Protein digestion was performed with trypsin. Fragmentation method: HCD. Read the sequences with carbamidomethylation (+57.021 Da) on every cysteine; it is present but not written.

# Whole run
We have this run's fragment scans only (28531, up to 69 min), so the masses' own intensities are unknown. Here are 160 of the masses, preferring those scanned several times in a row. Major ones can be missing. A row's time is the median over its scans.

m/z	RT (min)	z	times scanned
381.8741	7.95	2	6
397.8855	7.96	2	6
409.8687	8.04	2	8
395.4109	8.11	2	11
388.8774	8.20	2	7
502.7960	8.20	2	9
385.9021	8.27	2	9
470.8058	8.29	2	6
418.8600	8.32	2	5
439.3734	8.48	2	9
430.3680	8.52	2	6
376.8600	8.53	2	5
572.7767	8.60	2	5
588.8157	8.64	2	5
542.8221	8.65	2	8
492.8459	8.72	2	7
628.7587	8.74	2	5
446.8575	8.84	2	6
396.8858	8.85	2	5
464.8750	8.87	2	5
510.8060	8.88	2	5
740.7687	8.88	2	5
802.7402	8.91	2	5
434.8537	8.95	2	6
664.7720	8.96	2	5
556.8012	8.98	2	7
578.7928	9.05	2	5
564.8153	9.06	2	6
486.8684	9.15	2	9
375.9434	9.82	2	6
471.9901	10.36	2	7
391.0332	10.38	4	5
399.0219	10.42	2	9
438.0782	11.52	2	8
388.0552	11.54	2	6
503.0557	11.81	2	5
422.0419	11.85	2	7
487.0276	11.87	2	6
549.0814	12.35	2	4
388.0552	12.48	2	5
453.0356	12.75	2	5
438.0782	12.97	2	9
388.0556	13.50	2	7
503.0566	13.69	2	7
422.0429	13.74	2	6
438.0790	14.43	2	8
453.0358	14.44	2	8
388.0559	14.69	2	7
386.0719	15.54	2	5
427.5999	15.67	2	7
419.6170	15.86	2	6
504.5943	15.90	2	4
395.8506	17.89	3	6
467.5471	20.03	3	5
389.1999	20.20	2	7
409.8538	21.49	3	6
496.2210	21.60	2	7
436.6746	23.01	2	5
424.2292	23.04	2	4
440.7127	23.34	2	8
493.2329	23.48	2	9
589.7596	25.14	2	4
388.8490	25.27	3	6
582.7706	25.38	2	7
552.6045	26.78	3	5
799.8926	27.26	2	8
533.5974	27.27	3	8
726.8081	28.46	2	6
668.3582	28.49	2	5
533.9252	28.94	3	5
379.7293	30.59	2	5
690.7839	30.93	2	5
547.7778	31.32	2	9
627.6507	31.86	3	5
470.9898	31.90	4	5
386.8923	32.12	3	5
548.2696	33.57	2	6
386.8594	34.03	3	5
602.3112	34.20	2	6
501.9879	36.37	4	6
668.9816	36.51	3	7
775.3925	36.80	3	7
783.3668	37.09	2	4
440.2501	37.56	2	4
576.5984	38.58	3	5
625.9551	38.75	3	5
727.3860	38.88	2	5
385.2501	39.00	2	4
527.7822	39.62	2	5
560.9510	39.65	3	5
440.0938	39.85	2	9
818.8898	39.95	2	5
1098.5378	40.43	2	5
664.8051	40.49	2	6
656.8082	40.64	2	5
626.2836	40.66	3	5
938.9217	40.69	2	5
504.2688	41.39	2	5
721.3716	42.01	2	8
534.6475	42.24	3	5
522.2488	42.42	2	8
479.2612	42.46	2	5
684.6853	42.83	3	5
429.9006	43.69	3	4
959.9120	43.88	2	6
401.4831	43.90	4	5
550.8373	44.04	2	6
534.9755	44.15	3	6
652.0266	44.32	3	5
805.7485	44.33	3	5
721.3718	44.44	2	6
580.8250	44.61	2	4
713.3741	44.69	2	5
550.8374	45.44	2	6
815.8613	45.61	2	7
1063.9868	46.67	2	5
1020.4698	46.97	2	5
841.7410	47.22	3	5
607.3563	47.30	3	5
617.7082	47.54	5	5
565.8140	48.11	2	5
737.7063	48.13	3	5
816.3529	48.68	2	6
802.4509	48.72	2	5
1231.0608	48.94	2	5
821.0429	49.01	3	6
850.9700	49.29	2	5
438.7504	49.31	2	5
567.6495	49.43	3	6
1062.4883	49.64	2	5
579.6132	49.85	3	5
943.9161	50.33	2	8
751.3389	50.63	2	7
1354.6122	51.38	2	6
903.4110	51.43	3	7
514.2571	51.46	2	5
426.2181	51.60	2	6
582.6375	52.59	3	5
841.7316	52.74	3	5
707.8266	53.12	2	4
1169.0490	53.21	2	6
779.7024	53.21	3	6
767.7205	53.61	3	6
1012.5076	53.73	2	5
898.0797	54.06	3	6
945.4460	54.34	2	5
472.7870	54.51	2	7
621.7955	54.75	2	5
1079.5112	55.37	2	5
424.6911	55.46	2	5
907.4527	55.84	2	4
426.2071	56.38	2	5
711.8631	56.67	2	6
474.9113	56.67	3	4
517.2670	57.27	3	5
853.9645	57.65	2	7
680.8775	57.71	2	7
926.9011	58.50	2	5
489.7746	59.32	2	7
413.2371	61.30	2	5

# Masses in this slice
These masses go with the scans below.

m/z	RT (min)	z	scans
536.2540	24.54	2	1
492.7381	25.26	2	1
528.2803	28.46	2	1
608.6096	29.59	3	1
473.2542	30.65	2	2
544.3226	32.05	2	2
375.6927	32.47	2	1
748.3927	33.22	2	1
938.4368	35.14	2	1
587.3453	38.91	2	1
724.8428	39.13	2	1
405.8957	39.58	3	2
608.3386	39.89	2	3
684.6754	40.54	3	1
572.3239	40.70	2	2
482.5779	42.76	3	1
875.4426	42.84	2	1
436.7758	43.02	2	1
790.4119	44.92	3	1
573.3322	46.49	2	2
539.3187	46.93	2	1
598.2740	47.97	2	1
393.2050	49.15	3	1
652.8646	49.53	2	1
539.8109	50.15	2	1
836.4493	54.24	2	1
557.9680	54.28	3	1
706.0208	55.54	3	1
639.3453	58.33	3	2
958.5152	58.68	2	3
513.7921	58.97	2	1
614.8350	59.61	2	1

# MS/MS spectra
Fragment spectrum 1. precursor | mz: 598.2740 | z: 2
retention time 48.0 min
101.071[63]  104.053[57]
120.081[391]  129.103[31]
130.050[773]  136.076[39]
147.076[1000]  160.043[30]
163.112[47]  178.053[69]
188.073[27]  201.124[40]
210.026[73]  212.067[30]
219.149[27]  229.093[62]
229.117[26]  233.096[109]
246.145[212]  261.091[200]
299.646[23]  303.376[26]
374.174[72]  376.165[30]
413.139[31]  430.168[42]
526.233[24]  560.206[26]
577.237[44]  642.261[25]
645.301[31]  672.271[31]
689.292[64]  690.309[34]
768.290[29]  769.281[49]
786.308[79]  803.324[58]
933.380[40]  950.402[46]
Labelled peaks: y1 +Q = 147.076, y2 +V = 246.145, b2 +ME = 261.091, b3 +L = 374.174, b6 +SNN = 689.292, b8 +NF = 950.402, y1-NH3 = 130.050, y2-NH3 = 229.117, b6-NH3 = 672.271, b7-NH3 = 786.308, b8-NH3 = 933.380, a2 = 233.096, LS internal = 201.124, NN internal = 229.093, SNNN internal = 430.168, Q immonium = 101.071, M immonium = 104.053, F immonium = 120.081
ID: MELSNNNFVQ [0.99]

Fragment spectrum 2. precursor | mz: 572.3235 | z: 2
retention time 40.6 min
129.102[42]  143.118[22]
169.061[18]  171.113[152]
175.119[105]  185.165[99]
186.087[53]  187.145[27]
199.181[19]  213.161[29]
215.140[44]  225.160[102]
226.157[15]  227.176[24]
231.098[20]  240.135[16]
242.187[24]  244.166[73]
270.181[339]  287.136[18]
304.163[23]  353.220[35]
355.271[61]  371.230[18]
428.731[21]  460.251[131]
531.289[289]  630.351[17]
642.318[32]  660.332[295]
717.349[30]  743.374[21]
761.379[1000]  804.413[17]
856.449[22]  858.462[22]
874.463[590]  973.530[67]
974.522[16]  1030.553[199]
Labelled peaks: y1 +R = 175.119, y2 +E = 304.163, y4 +GV = 460.251, y5 +A = 531.289, y6 +E = 660.332, y7 +T = 761.379, y8 +I = 874.463, y9 +V = 973.530, y10 +G = 1030.553, b2 +LG = 171.113, b3 +V = 270.181, y2-NH3 = 287.136, y6-H2O = 642.318, y7-H2O = 743.374, y8-H2O = 856.449, y8-H2O²⁺ = 428.731, a2 = 143.118, a3 = 242.187, VI-CO internal = 185.165, IT-CO internal = 187.145, VI internal = 213.161, IT internal = 215.140, TE internal = 231.098, GVIT internal = 371.230
ID: LGVITEAGVER [0.99]

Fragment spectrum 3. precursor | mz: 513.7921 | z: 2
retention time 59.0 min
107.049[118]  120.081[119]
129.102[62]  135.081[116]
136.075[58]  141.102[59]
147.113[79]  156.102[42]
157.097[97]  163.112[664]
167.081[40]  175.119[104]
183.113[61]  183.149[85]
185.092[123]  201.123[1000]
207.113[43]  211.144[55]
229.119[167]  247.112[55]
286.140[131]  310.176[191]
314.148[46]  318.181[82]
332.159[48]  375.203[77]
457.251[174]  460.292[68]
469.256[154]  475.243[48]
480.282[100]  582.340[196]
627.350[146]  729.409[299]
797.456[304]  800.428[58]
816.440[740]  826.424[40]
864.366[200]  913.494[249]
Labelled peaks: y1 +R = 175.119, y3 +FF = 469.256, y4 +L = 582.340, y5 +F = 729.409, y6 +S = 816.440, y7 +P = 913.494, y7²⁺ = 457.251, b2 +LP = 211.144, a2 = 183.149, PSF-H2O internal = 314.148, PSF internal = 332.159, F immonium = 120.081
ID: LPSFLFFR [0.99]

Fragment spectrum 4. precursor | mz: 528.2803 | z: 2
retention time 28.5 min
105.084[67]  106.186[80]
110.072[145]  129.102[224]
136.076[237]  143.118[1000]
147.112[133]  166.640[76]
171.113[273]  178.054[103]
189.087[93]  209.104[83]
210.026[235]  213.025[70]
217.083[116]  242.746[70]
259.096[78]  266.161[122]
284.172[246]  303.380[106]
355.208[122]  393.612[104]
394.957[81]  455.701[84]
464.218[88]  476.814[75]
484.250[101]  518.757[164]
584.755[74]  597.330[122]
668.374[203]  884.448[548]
Labelled peaks: y1 +K = 147.112, y2 +H = 284.172, y3 +A = 355.208, y4 +E = 484.250, y5 +L = 597.330, y6 +A = 668.374, y8 +SE = 884.448, b2 +AV = 171.113, y1-H2O = 129.102, y2-H2O = 266.161, a2 = 143.118, SE-CO internal = 189.087, AH internal = 209.104, SE internal = 217.083, H immonium = 110.072
ID: AVSEALEAHK via the M+1 peak [0.99]

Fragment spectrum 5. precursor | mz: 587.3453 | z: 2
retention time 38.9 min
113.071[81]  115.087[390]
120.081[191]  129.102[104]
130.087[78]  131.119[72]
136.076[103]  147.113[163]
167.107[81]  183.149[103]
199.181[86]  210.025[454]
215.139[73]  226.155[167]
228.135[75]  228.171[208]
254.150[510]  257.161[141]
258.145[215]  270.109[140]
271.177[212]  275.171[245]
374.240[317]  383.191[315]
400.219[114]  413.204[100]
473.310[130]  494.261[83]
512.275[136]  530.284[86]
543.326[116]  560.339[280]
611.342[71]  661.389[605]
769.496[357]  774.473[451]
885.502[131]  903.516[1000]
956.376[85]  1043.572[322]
Labelled peaks: y1 +K = 147.113, y2 +Q = 275.171, y3 +V = 374.240, y4 +V = 473.310, y5 +S = 560.339, y6 +T = 661.389, y7 +L = 774.473, y8 +E = 903.516, b2 +IR[Deamidated] = 271.177, b3 +E = 400.219, y1-H2O = 129.102, y1-NH3 = 130.087, y2-H2O = 257.161, y2-NH3 = 258.145, y8-H2O = 885.502, y9-NH3 = 1043.572, b2-NH3 = 254.150, b3-NH3 = 383.191, LT internal = 215.139, VQ internal = 228.135
ID: IR[Deamidated]ELTSVVQK [0.90]

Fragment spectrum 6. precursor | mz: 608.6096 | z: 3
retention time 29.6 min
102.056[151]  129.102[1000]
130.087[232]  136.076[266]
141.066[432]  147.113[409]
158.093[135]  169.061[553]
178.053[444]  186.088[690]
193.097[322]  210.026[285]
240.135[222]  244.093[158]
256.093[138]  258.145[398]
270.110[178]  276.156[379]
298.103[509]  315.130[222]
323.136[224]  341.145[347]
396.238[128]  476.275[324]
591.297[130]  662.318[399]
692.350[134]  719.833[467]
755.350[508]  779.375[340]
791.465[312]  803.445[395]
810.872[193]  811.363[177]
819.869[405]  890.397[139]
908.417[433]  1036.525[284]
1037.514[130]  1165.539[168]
Labelled peaks: y1 +K = 147.113, y2 +E = 276.156, y4 +SI = 476.275, y5 +D = 591.297, y6 +T = 692.350, y7 +S = 779.375, y8 +E = 908.417, y9 +K = 1036.525, y10 +E = 1165.539, y12²⁺ +SA = 662.318, y13²⁺ +D = 719.833, y14²⁺ +A = 755.350, y15²⁺ +E = 819.869, b2 +AN = 186.088, b3 +E = 315.130, y1-H2O = 129.102, y1-NH3 = 130.087, y2-H2O = 258.145, y8-H2O = 890.397, y15-H2O²⁺ = 810.872, y15-NH3²⁺ = 811.363, b2-NH3 = 169.061, b3-NH3 = 298.103, a2 = 158.093, NE internal = 244.093, E immonium = 102.056
ID: ANEADSAEKESTDSIEK [0.99]

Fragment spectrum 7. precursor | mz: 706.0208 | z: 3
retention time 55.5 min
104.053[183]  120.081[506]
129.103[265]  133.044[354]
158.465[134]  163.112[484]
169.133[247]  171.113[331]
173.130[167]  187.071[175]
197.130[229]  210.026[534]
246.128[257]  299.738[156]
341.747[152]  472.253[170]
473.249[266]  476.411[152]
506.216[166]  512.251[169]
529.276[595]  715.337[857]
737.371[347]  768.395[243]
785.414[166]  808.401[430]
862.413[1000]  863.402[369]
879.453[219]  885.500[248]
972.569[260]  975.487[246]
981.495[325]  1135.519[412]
Labelled peaks: y4 = 472.253, y5 +G = 529.276, y7 +GE = 715.337, y8 +F = 862.413, y9 +L = 975.487, y10 +C = 1135.519, b7 = 785.414, y5-NH3 = 512.251, b7-NH3 = 768.395, a2 = 173.130, PV-CO internal = 169.133, LG internal = 171.113, GE internal = 187.071, PV internal = 197.130, F immonium = 120.081, C(cam) immonium = 133.044
ID: SLRQ[Deamidated]LGEPVCLFGEGPAER [0.90]

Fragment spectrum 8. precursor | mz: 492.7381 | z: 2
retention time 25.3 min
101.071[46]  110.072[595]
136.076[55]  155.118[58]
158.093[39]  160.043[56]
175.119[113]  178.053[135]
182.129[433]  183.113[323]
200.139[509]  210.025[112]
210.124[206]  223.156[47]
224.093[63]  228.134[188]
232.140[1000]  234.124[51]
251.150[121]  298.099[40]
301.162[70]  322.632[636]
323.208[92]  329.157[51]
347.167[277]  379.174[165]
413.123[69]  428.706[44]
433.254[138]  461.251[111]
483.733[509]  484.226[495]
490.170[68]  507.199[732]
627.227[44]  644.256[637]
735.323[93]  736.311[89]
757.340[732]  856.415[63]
Labelled peaks: y1 +R = 175.119, y2 +G = 232.140, y3 +N[Deamidated] = 347.167, y4 +C = 507.199, y5 +H = 644.256, y5²⁺ = 322.632, y6 +L = 757.340, y6²⁺ = 379.174, y7 +V = 856.415, y7²⁺ = 428.706, b2 +QV = 228.134, y1-NH3 = 158.093, y3-H2O = 329.157, y4-NH3 = 490.170, y5-NH3 = 627.227, b2-H2O = 210.124, b3-H2O = 323.208, b4-NH3 = 461.251, b6-H2O = 735.323, b6-NH3 = 736.311, a1 = 101.071, a2 = 200.139, prec-H2O²⁺ = 483.733, prec-NH3²⁺ = 484.226, LH-CO internal = 223.156, LH internal = 251.150, HC internal = 298.099, HCN[Deamidated] internal = 413.123, H immonium = 110.072
ID: QVLHCN[Deamidated]GR [0.99]

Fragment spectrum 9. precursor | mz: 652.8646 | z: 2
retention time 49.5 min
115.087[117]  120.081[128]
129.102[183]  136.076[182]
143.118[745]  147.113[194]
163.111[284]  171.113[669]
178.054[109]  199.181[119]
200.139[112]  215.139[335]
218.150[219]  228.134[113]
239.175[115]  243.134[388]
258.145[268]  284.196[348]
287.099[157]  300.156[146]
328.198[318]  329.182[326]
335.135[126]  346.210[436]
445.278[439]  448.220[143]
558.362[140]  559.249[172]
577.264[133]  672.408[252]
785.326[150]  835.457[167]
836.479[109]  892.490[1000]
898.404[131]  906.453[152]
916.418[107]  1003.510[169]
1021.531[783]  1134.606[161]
Labelled peaks: y1 +K = 147.113, y2 +A = 218.150, y3 +Q = 346.210, y4 +V = 445.278, y5 +L = 558.362, y6 +N = 672.408, y8 +GY = 892.490, y9 +E = 1021.531, y10 +L = 1134.606, b2 +GL = 171.113, b3 +L = 284.196, y1-H2O = 129.102, y2-H2O = 200.139, y3-H2O = 328.198, y3-NH3 = 329.182, a2 = 143.118, LE-CO internal = 215.139, NL internal = 228.134, LE internal = 243.134, LEG internal = 300.156, GYN internal = 335.135, GYNL internal = 448.220, Y immonium = 136.076
ID: GLLEGYNLVQAK [0.99]

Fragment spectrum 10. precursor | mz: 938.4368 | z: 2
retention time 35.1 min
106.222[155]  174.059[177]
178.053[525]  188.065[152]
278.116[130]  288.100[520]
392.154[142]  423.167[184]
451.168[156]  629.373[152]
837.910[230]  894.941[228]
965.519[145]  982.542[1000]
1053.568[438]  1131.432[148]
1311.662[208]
Labelled peaks: y5 = 629.373, y8 +PQQ = 982.542, y9 +A = 1053.568, y11 +EE = 1311.662, b1 +[Acetyl]-M = 174.059, b2 +N = 288.100, b3 +Y = 451.168, y8-NH3 = 965.519, a3 = 423.167, NYN internal = 392.154
ID: [Acetyl]-MNYNEEAPQQQRPTK [0.99]

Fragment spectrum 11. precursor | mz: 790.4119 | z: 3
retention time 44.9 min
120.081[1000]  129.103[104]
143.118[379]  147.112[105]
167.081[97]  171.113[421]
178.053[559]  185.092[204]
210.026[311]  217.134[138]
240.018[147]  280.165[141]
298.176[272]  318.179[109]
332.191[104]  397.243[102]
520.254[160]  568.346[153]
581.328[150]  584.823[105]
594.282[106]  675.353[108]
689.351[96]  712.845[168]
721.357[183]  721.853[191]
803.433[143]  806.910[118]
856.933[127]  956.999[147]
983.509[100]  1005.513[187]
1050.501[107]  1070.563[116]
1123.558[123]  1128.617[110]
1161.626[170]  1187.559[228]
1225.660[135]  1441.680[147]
Labelled peaks: none made
ID: not identified

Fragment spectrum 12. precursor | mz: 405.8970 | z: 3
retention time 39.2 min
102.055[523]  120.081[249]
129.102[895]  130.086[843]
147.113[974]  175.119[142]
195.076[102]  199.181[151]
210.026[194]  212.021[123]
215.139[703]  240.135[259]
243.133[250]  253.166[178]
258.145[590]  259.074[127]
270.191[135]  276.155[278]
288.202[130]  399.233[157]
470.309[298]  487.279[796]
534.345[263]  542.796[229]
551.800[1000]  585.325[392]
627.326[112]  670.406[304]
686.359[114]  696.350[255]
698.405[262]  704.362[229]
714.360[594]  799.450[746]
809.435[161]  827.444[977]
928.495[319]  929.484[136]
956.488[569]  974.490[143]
Labelled peaks: y1 +K = 147.113, y2 +E = 276.155, y6 = 704.362, y8²⁺ +LR = 487.279, y9²⁺ +E = 551.800, b2 +IE = 243.133, b7 = 827.444, y1-H2O = 129.102, y1-NH3 = 130.086, y2-H2O = 258.145, y6-H2O = 686.359, y9-H2O²⁺ = 542.796, b7-H2O = 809.435, a2 = 215.139, a7 = 799.450, LR internal = 270.191, ELR internal = 399.233, E immonium = 102.055
ID: IELRPMSIEK [0.99]

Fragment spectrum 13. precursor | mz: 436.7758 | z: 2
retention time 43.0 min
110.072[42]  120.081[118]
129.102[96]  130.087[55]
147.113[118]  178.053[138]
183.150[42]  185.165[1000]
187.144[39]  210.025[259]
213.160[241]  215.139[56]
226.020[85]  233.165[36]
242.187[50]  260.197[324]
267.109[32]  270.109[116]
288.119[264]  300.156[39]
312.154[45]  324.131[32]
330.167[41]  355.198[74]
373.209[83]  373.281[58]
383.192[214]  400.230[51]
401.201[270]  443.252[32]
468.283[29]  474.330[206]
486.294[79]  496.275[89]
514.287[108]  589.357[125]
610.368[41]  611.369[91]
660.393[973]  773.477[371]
Labelled peaks: y1 +K = 147.113, y2 +L = 260.197, y3 +I = 373.281, y4 +T = 474.330, y5 +D = 589.357, y6 +A = 660.393, y7 +L = 773.477, b2 +VL = 213.160, y1-H2O = 129.102, y1-NH3 = 130.087, y2-H2O = 242.187, a2 = 185.165, TI-CO internal = 187.144, TI internal = 215.139, ADT-H2O internal = 270.109, ADT internal = 288.119, LAD internal = 300.156, DTI-H2O internal = 312.154, DTI internal = 330.167, LADT internal = 401.201, DTIL internal = 443.252
ID: VLADTILK [0.99]

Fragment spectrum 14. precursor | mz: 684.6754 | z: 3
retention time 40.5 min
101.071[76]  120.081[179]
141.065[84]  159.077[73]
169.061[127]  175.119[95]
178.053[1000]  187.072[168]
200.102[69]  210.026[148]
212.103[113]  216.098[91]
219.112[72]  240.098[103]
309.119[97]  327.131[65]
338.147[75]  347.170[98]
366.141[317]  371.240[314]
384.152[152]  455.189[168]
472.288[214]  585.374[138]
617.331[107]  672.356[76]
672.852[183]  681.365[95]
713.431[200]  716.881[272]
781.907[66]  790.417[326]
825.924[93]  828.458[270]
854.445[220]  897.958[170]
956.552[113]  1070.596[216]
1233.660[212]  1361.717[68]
Labelled peaks: y1 +R = 175.119, y3 +PV = 371.240, y4 +T = 472.288, y5 +L = 585.374, y6 +Q = 713.431, y7 +D = 828.458, y8 +K = 956.552, y9 +N = 1070.596, y10 +Y = 1233.660, y10²⁺ = 617.331, y11 +Q = 1361.717, y11²⁺ = 681.365, y12²⁺ +A = 716.881, y13²⁺ +F = 790.417, y15²⁺ +GA = 854.445, y16²⁺ +S = 897.958, b2 +EG = 187.072, y11-H2O²⁺ = 672.356, y11-NH3²⁺ = 672.852, y13-NH3²⁺ = 781.907, b2-H2O = 169.061, b3-H2O = 240.098, b4-H2O = 327.131, b5-H2O = 384.152, b6-H2O = 455.189, a2 = 159.077, AQ internal = 200.102, GAS internal = 216.098, AF internal = 219.112, FAQ internal = 347.170, Q immonium = 101.071, F immonium = 120.081
ID: EGASGAFAQYNKDQLTPVR [0.99]

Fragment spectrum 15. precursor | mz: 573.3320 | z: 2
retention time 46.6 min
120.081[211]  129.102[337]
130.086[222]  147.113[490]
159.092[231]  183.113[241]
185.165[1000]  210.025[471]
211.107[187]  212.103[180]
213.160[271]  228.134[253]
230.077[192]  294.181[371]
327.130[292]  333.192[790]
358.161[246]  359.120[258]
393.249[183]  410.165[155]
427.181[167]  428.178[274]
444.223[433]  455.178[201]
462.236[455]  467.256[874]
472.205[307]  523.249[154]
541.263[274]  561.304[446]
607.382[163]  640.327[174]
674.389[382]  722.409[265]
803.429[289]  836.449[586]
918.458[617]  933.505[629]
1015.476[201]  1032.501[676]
Labelled peaks: y1 +K = 147.113, y2 +F = 294.181, y3 +V = 393.249, y5 +TI = 607.382, y6 +D = 722.409, y7 +N = 836.449, y8 +P = 933.505, y8²⁺ = 467.256, b2 +LV = 213.160, b6 = 640.327, y1-H2O = 129.102, y1-NH3 = 130.086, a2 = 185.165, PND internal = 327.130, PNDT internal = 428.178, PNDTI internal = 541.263, F immonium = 120.081
ID: LVPNDTIVFK [0.99]

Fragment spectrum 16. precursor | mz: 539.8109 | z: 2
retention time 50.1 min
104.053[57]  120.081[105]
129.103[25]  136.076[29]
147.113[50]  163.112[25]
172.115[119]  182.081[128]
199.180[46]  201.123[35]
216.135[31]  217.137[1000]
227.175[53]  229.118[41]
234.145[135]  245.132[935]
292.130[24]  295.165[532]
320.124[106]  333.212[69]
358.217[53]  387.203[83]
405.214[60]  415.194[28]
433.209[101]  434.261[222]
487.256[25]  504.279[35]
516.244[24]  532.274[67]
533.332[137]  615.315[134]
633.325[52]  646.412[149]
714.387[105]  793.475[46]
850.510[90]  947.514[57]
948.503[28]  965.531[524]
Labelled peaks: y1 +K = 147.113, y2 +S = 234.145, y3 +V = 333.212, y4 +T = 434.261, y5 +V = 533.332, y6 +L = 646.412, y7 +F = 793.475, y8 +G = 850.510, y9 +N[Deamidated] = 965.531, b2 +IN[Deamidated] = 229.118, b4 +GF = 433.209, y1-H2O = 129.103, y2-H2O = 216.135, y9-H2O = 947.514, y9-NH3 = 948.503, b4-H2O = 415.194, a2 = 201.123, a4 = 405.214, N[Deamidated]GF internal = 320.124, F immonium = 120.081
ID: IN[Deamidated]GFLVTVSK [0.99]

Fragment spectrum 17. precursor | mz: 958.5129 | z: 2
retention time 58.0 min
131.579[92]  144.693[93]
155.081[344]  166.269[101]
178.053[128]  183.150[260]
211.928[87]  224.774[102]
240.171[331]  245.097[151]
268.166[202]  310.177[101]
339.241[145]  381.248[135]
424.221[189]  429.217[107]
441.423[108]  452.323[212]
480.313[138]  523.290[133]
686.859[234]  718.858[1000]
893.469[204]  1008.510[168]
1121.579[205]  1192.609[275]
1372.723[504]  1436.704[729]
Labelled peaks: y2 +YK = 310.177, y3 +N = 424.221, y4 +V = 523.290, y8 = 893.469, y9 +D = 1008.510, y10 +I = 1121.579, y11 +A = 1192.609, y13 +PM[Oxidation] = 1436.704, y13²⁺ = 718.858, b5 = 480.313, y13-CH4SO²⁺ = 686.859, a5 = 452.323, GP internal = 155.081, PM[Oxidation] internal = 245.097, GPI internal = 268.166, IPM[Oxidation]A internal = 429.217
ID: LVGPIPM[Oxidation]AIDAADIVNYK [0.90]

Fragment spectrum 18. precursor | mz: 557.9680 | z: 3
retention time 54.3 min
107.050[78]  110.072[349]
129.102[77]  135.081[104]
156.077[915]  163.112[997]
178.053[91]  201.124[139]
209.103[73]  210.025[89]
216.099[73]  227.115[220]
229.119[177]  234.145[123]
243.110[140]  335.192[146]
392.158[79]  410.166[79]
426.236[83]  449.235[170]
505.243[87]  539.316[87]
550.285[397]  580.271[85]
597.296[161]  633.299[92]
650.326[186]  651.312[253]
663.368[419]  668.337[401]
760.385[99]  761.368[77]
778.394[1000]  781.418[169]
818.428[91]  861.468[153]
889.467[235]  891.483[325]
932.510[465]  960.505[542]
Labelled peaks: y2 +SK = 234.145, y3 +T = 335.192, y4 +N = 449.235, y5 +T = 550.285, y6 +L = 663.368, y7 +D = 778.394, y8 +I = 891.483, b2 +QN = 243.110, b6 = 597.296, b7 +A = 668.337, b8 +I = 781.418, y1-H2O = 129.102, y7-H2O = 760.385, y7-NH3 = 761.368, b4-NH3 = 410.166, b6-NH3 = 580.271, b7-H2O = 650.326, b7-NH3 = 651.312, SI internal = 201.124, TN internal = 216.099, ID internal = 229.119, PSIGA internal = 426.236, PSIGAI internal = 539.316
ID: QNPSIGAIIDLTNTSK [0.99]

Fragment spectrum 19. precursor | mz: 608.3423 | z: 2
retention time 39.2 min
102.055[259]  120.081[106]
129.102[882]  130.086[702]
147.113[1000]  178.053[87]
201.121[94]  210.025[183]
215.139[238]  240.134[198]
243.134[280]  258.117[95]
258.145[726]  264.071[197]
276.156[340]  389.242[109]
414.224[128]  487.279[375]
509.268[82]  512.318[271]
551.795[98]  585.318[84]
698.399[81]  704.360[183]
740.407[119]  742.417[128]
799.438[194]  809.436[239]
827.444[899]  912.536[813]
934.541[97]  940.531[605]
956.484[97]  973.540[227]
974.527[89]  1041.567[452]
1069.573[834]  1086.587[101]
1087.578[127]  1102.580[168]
The same neutral mass as scan 12, in a different charge state and at about the same time. The peaks in common include scan 12's b2, b7, y1, y2, y6, y8²⁺ and y9²⁺.
Labelled peaks: y1 +K = 147.113, y2 +E = 276.156, y3 +I = 389.242, y6 +PMS = 704.360, y8 +LR = 973.540, y8²⁺ = 487.279, y9 +E = 1102.580, y9²⁺ = 551.795, b2 +IE = 243.134, b4 +LR = 512.318, b6 +PM = 740.407, b7 +S = 827.444, b7²⁺ = 414.224, b8 +I = 940.531, b9 +E = 1069.573, y1-H2O = 129.102, y1-NH3 = 130.086, y2-H2O = 258.145, b7-H2O = 809.436, a2 = 215.139, a8 = 912.536, SI internal = 201.121, E immonium = 102.055
ID: IELRPMSIEK [0.99]

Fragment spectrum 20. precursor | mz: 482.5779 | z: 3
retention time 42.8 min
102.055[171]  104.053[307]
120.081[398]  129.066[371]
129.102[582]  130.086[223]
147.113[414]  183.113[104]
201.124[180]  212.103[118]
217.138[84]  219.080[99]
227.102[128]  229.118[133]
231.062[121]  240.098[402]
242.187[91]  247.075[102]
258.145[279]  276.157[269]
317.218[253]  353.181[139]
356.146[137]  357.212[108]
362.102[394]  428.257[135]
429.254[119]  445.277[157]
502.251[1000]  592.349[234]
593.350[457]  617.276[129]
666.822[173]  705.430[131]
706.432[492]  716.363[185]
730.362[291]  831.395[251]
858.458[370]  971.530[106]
Labelled peaks: y1 +K = 147.113, y2 +E = 276.157, y4 +PE = 502.251, y5 +D = 617.276, y6 +L = 730.362, y7 +K = 858.458, y11²⁺ = 666.822, b2 +ID = 229.118, b6 = 716.363, y1-H2O = 129.102, y1-NH3 = 130.086, y2-H2O = 258.145, a2 = 201.124, DM-CO internal = 219.080, PE internal = 227.102, DD internal = 231.062, IK internal = 242.187, DM internal = 247.075, PEE internal = 356.146, KLD internal = 357.212, DDM internal = 362.102, E immonium = 102.055, M immonium = 104.053
ID: IDDMIKLDPEEK [0.99]

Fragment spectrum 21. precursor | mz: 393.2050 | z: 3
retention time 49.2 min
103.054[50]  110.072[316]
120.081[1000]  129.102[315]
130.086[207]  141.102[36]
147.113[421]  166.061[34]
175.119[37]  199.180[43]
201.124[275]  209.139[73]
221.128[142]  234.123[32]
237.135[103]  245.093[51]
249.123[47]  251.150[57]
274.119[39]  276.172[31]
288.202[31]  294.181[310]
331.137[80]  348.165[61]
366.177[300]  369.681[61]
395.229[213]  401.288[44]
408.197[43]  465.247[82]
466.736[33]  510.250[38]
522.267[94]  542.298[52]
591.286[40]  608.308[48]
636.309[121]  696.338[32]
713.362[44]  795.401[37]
Labelled peaks: y1 +K = 147.113, y2 +F = 294.181, y3 +T = 395.229, y4 +F = 542.298, y6 +GN = 713.362, b3 +DIH = 366.177, b4 +V = 465.247, b5 +G = 522.267, b6 +N = 636.309, y1-H2O = 129.102, y1-NH3 = 130.086, y2-H2O = 276.172, y6-NH3 = 696.338, y7-NH3 = 795.401, y8-NH3²⁺ = 466.736, b3-H2O = 348.165, a2 = 201.124, HV-CO internal = 209.139, FT-CO internal = 221.128, HV internal = 237.135, FT internal = 249.123, IH internal = 251.150, HVGN internal = 408.197, H immonium = 110.072, F immonium = 120.081
ID: DIHVGNFTFK [0.99]

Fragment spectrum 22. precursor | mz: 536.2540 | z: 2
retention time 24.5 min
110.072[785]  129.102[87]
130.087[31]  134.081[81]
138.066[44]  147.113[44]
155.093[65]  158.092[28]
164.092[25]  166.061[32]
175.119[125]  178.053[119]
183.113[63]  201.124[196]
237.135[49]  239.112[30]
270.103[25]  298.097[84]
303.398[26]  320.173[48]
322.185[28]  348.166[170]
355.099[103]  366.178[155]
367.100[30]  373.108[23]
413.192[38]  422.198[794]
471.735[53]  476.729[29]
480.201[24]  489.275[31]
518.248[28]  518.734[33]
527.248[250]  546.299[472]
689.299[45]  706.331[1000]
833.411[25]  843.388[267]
Labelled peaks: y1 +R = 175.119, y4 +TNV = 489.275, y5 +G = 546.299, y6 +C = 706.331, y7 +H = 843.388, y7²⁺ = 422.198, y8²⁺ +V = 471.735, b3 +EVH = 366.178, y1-NH3 = 158.092, y6-NH3 = 689.299, y7-H2O²⁺ = 413.192, b3-H2O = 348.166, a2 = 201.124, prec-H2O²⁺ = 527.248, VH internal = 237.135, HC-CO internal = 270.103, HC internal = 298.097, H immonium = 110.072
ID: EVHCGTNVR [0.99]

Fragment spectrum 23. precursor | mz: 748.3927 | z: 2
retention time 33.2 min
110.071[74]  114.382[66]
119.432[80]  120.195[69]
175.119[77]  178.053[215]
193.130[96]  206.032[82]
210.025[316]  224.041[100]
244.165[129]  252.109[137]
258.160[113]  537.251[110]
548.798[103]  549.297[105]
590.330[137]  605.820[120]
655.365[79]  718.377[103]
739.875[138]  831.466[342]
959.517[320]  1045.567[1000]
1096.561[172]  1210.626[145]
Labelled peaks: y1 +R = 175.119, y6 = 590.330, y7 +Q = 718.377, y8 +L = 831.466, y9 +Q = 959.517, y10²⁺ +H = 548.798, y11 +N = 1210.626, y11²⁺ = 605.820, y12²⁺ +V = 655.365, b4 = 537.251, a2 = 258.160, prec-NH3²⁺ = 739.875, NH internal = 252.109, H immonium = 110.071, y10²⁺ isotope = 549.297
ID: WVNHQLQSAGVTR [0.99]

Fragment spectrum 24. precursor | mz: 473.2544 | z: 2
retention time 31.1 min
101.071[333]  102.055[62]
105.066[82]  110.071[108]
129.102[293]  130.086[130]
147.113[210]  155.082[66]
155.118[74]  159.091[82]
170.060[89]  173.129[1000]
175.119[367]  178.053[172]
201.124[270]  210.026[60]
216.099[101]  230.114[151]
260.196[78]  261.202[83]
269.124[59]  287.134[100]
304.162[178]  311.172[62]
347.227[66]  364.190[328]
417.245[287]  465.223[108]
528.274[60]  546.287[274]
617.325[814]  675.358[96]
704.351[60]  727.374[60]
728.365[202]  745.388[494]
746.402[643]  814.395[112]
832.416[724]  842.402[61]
Labelled peaks: y1 +R = 175.119, y2 +E = 304.162, y3 +I = 417.245, y4 +E = 546.287, y5 +A = 617.325, y6 +Q = 745.388, y7 +S = 832.416, b2 +LS = 201.124, y2-NH3 = 287.134, y4-H2O = 528.274, y6-H2O = 727.374, y6-NH3 = 728.365, y6-H2O²⁺ = 364.190, b3-H2O = 311.172, a2 = 173.129, SQ internal = 216.099, Q immonium = 101.071, E immonium = 102.055
ID: LSQAEIER [0.99]

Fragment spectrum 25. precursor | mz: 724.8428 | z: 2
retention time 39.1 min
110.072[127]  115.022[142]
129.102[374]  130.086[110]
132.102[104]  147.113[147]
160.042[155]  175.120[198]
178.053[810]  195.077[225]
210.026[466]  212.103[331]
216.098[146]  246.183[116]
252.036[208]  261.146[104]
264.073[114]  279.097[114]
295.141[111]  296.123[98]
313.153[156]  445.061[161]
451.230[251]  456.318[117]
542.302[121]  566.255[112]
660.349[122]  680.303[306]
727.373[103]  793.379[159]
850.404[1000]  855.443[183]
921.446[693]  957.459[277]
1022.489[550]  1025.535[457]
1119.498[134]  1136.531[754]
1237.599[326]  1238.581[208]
Labelled peaks: y1 +R = 175.120, y3 +FE = 451.230, y4 +D = 566.255, y5 +N = 680.303, y6 +L = 793.379, y7 +G = 850.404, y8 +A = 921.446, y9 +T = 1022.489, y10 +N = 1136.531, y11 +T = 1237.599, b2 +NP = 212.103, b3 +T = 313.153, y10-NH3 = 1119.498, b2-NH3 = 195.077, b3-H2O = 295.141, b3-NH3 = 296.123, TN internal = 216.098
ID: NPTNTAGLNDFER [0.99]

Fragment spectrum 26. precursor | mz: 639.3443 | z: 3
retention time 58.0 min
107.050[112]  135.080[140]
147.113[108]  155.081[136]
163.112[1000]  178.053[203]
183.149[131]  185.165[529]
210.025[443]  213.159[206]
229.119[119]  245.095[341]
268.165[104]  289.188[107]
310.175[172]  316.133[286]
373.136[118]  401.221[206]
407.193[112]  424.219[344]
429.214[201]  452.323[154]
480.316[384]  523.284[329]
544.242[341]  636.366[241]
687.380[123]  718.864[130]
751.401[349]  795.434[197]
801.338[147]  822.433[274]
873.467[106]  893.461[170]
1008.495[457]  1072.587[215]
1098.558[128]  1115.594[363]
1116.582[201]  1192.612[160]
Same neutral mass as scan 17, at another charge and at about the same time. Shared peaks include scan 17's b5, y2, y3, y4, y8, y9, y11 and y13²⁺.
Labelled peaks: y1 +K = 147.113, y2 +Y = 310.175, y3 +N = 424.219, y4 +V = 523.284, y5 +I = 636.366, y6 +D = 751.401, y7 +A = 822.433, y8 +A = 893.461, y9 +D = 1008.495, y11 +AI = 1192.612, y13²⁺ +PM[Oxidation] = 718.864, b2 +LV = 213.159, b5 +GPI = 480.316, b8 +PM[Oxidation]A = 795.434, y3-NH3 = 407.193, a2 = 185.165, a5 = 452.323, GP internal = 155.081, ID internal = 229.119, PM[Oxidation] internal = 245.095, GPI internal = 268.165, PM[Oxidation]A internal = 316.133, DAAD internal = 373.136, IPM[Oxidation]A internal = 429.214, PM[Oxidation]AID internal = 544.242
ID: LVGPIPM[Oxidation]AIDAADIVNYK [0.99]

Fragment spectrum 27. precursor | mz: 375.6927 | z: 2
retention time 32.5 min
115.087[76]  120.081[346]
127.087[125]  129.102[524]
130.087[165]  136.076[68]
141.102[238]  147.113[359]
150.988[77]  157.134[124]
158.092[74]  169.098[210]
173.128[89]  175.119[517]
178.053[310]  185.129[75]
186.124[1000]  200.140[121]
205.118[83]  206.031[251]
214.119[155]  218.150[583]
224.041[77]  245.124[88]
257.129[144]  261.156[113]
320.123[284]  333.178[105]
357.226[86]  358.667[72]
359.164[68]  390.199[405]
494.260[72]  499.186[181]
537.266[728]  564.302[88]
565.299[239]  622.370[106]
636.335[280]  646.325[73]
Labelled peaks: y1 +K = 147.113, y2 +A = 218.150, y3 +D = 333.178, y4 +G = 390.199, y5 +F = 537.266, y6 +V = 636.335, b2 +NV = 214.119, y1-H2O = 129.102, y1-NH3 = 130.087, y2-H2O = 200.140, a2 = 186.124, FGD internal = 320.123, F immonium = 120.081
ID: NVFGDAK [0.99]

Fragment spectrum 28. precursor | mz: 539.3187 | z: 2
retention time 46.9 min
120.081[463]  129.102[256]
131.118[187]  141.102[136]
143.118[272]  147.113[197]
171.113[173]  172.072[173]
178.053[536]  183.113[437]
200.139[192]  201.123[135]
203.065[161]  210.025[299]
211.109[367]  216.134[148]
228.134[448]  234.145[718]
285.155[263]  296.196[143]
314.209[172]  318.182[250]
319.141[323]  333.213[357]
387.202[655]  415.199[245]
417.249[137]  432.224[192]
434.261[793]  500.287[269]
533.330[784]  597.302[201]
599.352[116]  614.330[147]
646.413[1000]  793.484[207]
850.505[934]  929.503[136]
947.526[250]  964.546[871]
Relative to scan 16, the neutral mass is about 0.98 Da lighter. Recurring here: scan 16's y1, y2, y3, y4, y5, y6, y7 and y8. Moved by the same mass: that scan's b2 to 228.134, b4 to 432.224, y9 to 964.546.
Labelled peaks: y1 +K = 147.113, y2 +S = 234.145, y3 +V = 333.213, y4 +T = 434.261, y5 +V = 533.330, y6 +L = 646.413, y7 +F = 793.484, y8 +G = 850.505, y9 +N = 964.546, b2 +IN = 228.134, b3 +G = 285.155, b4 +F = 432.224, y1-H2O = 129.102, y2-H2O = 216.134, y9-NH3 = 947.526, b2-NH3 = 211.109, b4-NH3 = 415.199, a2 = 200.139, NG internal = 172.072, VT-H2O internal = 183.113, VT internal = 201.123, LVT-H2O internal = 296.196, LVT internal = 314.209, GFL internal = 318.182, NGF internal = 319.141, GFLV internal = 417.249, F immonium = 120.081
ID: INGFLVTVSK [0.99]

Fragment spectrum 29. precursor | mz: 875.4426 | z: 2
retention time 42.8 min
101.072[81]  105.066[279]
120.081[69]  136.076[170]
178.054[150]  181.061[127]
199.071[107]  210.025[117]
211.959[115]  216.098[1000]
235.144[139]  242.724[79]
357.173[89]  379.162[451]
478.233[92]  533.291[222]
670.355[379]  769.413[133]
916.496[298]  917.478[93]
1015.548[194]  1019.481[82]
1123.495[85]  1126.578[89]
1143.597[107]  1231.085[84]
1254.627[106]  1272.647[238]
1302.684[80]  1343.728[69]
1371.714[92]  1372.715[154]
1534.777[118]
Labelled peaks: y5 = 533.291, y6 +H = 670.355, y7 +V = 769.413, y8 +F = 916.496, y9 +V = 1015.548, y10 +Q = 1143.597, y11 +E = 1272.647, y12 +V = 1371.714, y13 +Y = 1534.777, b2 +SQ = 216.098, b3 +Y = 379.162, b4 +V = 478.233, y10-NH3 = 1126.578, y11-H2O = 1254.627, b2-NH3 = 199.071, VEQ internal = 357.173, Q immonium = 101.072, F immonium = 120.081, Y immonium = 136.076, y12 isotope = 1372.715
ID: SQYVEQVFVHGESLK [0.99]

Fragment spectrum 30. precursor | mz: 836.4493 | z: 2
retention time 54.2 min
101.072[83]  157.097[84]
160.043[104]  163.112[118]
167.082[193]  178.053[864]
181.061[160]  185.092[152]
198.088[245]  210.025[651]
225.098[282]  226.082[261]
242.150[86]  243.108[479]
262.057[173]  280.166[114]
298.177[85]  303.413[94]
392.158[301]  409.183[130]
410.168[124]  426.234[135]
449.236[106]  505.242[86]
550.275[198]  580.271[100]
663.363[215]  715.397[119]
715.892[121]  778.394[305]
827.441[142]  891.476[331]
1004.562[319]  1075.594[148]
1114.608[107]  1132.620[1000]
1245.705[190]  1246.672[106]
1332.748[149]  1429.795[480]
Same neutral mass as scan 18, in a different charge state and at about the same time. Shared peaks include that scan's b2, y4, y5, y6, y7 and y8.
Labelled peaks: y4 = 449.236, y5 +T = 550.275, y6 +L = 663.363, y7 +D = 778.394, y8 +I = 891.476, y9 +I = 1004.562, y10 +A = 1075.594, y11 +G = 1132.620, y12 +I = 1245.705, y13 +S = 1332.748, y14 +P = 1429.795, y14²⁺ = 715.397, b2 +QN = 243.108, y11-H2O = 1114.608, b2-H2O = 225.098, b2-NH3 = 226.082, b4-H2O = 409.183, b4-NH3 = 410.168, b6-NH3 = 580.271, a1 = 101.072, prec-H2O²⁺ = 827.441, PS-CO internal = 157.097, PS-H2O internal = 167.082, PS internal = 185.092, IGA internal = 242.150, PSI-H2O internal = 280.166, PSI internal = 298.177, PSIGA internal = 426.234, y14²⁺ isotope = 715.892
ID: QNPSIGAIIDLTNTSK [0.99]

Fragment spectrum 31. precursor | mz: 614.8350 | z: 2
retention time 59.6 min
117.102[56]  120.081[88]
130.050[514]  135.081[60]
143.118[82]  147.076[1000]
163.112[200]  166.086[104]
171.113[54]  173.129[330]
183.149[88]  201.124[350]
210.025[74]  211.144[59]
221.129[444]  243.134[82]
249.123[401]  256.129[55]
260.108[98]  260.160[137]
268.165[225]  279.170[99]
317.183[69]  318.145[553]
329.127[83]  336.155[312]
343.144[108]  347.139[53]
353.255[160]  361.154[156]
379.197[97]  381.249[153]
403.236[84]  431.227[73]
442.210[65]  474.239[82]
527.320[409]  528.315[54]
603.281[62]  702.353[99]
Labelled peaks: y1 +Q = 147.076, y2 +L = 260.160, y3 +G = 317.183, y5 +PL = 527.320, b2 +VC = 260.108, b3 +S = 347.139, b6 +LLE = 702.353, y1-NH3 = 130.050, y2-NH3 = 243.134, b3-H2O = 329.127, b4-H2O = 442.210, PLG internal = 268.165, CSL-H2O internal = 343.144, CSL internal = 361.154, PLGL internal = 381.249, CSLL internal = 474.239
ID: VCSLLEPLGLQ [0.99]

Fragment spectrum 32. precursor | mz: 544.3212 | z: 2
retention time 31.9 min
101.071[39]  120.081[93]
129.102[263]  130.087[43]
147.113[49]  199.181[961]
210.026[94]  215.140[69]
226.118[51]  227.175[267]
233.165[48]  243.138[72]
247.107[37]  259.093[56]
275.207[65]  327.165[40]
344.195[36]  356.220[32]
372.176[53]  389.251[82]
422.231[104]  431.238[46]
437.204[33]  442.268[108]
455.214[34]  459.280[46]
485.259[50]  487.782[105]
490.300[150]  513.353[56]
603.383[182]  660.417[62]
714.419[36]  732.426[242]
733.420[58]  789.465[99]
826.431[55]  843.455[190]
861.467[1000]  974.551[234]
Labelled peaks: y1 +K = 147.113, y2 +K = 275.207, y3 +N = 389.251, y4 +T = 490.300, y5 +L = 603.383, y6 +E = 732.426, y7 +E = 861.467, y7²⁺ = 431.238, y8 +I = 974.551, y8²⁺ = 487.782, b2 +II = 227.175, b3 +E = 356.220, b4 +E = 485.259, y1-H2O = 129.102, y1-NH3 = 130.087, y6-H2O = 714.419, y7-H2O = 843.455, y7-H2O²⁺ = 422.231, a2 = 199.181, LT internal = 215.140, EE internal = 259.093, TNK internal = 344.195, IEE internal = 372.176
ID: IIEELTNKK [0.99]

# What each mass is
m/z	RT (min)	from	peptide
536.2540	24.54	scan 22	EVHCGTNVR
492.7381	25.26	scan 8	QVLHCN[Deamidated]GR
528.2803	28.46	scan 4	AVSEALEAHK via the M+1 peak
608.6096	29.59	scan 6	ANEADSAEKESTDSIEK
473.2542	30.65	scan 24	LSQAEIER
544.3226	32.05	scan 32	IIEELTNKK
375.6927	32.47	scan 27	NVFGDAK
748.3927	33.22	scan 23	WVNHQLQSAGVTR
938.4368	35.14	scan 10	[Acetyl]-MNYNEEAPQQQRPTK
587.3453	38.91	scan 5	IR[Deamidated]ELTSVVQK
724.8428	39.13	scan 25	NPTNTAGLNDFER
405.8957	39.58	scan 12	IELRPMSIEK
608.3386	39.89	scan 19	IELRPMSIEK
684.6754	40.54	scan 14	EGASGAFAQYNKDQLTPVR
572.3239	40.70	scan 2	LGVITEAGVER
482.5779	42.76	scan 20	IDDMIKLDPEEK
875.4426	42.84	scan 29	SQYVEQVFVHGESLK
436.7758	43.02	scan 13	VLADTILK
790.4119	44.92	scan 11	unknown
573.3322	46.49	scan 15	LVPNDTIVFK
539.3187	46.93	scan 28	INGFLVTVSK
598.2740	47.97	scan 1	MELSNNNFVQ
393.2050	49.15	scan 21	DIHVGNFTFK
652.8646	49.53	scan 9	GLLEGYNLVQAK
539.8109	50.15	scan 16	IN[Deamidated]GFLVTVSK
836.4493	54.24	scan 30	QNPSIGAIIDLTNTSK
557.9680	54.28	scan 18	QNPSIGAIIDLTNTSK
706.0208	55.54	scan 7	SLRQ[Deamidated]LGEPVCLFGEGPAER
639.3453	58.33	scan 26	LVGPIPM[Oxidation]AIDAADIVNYK
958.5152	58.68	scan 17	LVGPIPM[Oxidation]AIDAADIVNYK
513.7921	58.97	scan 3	LPSFLFFR
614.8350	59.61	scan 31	VCSLLEPLGLQ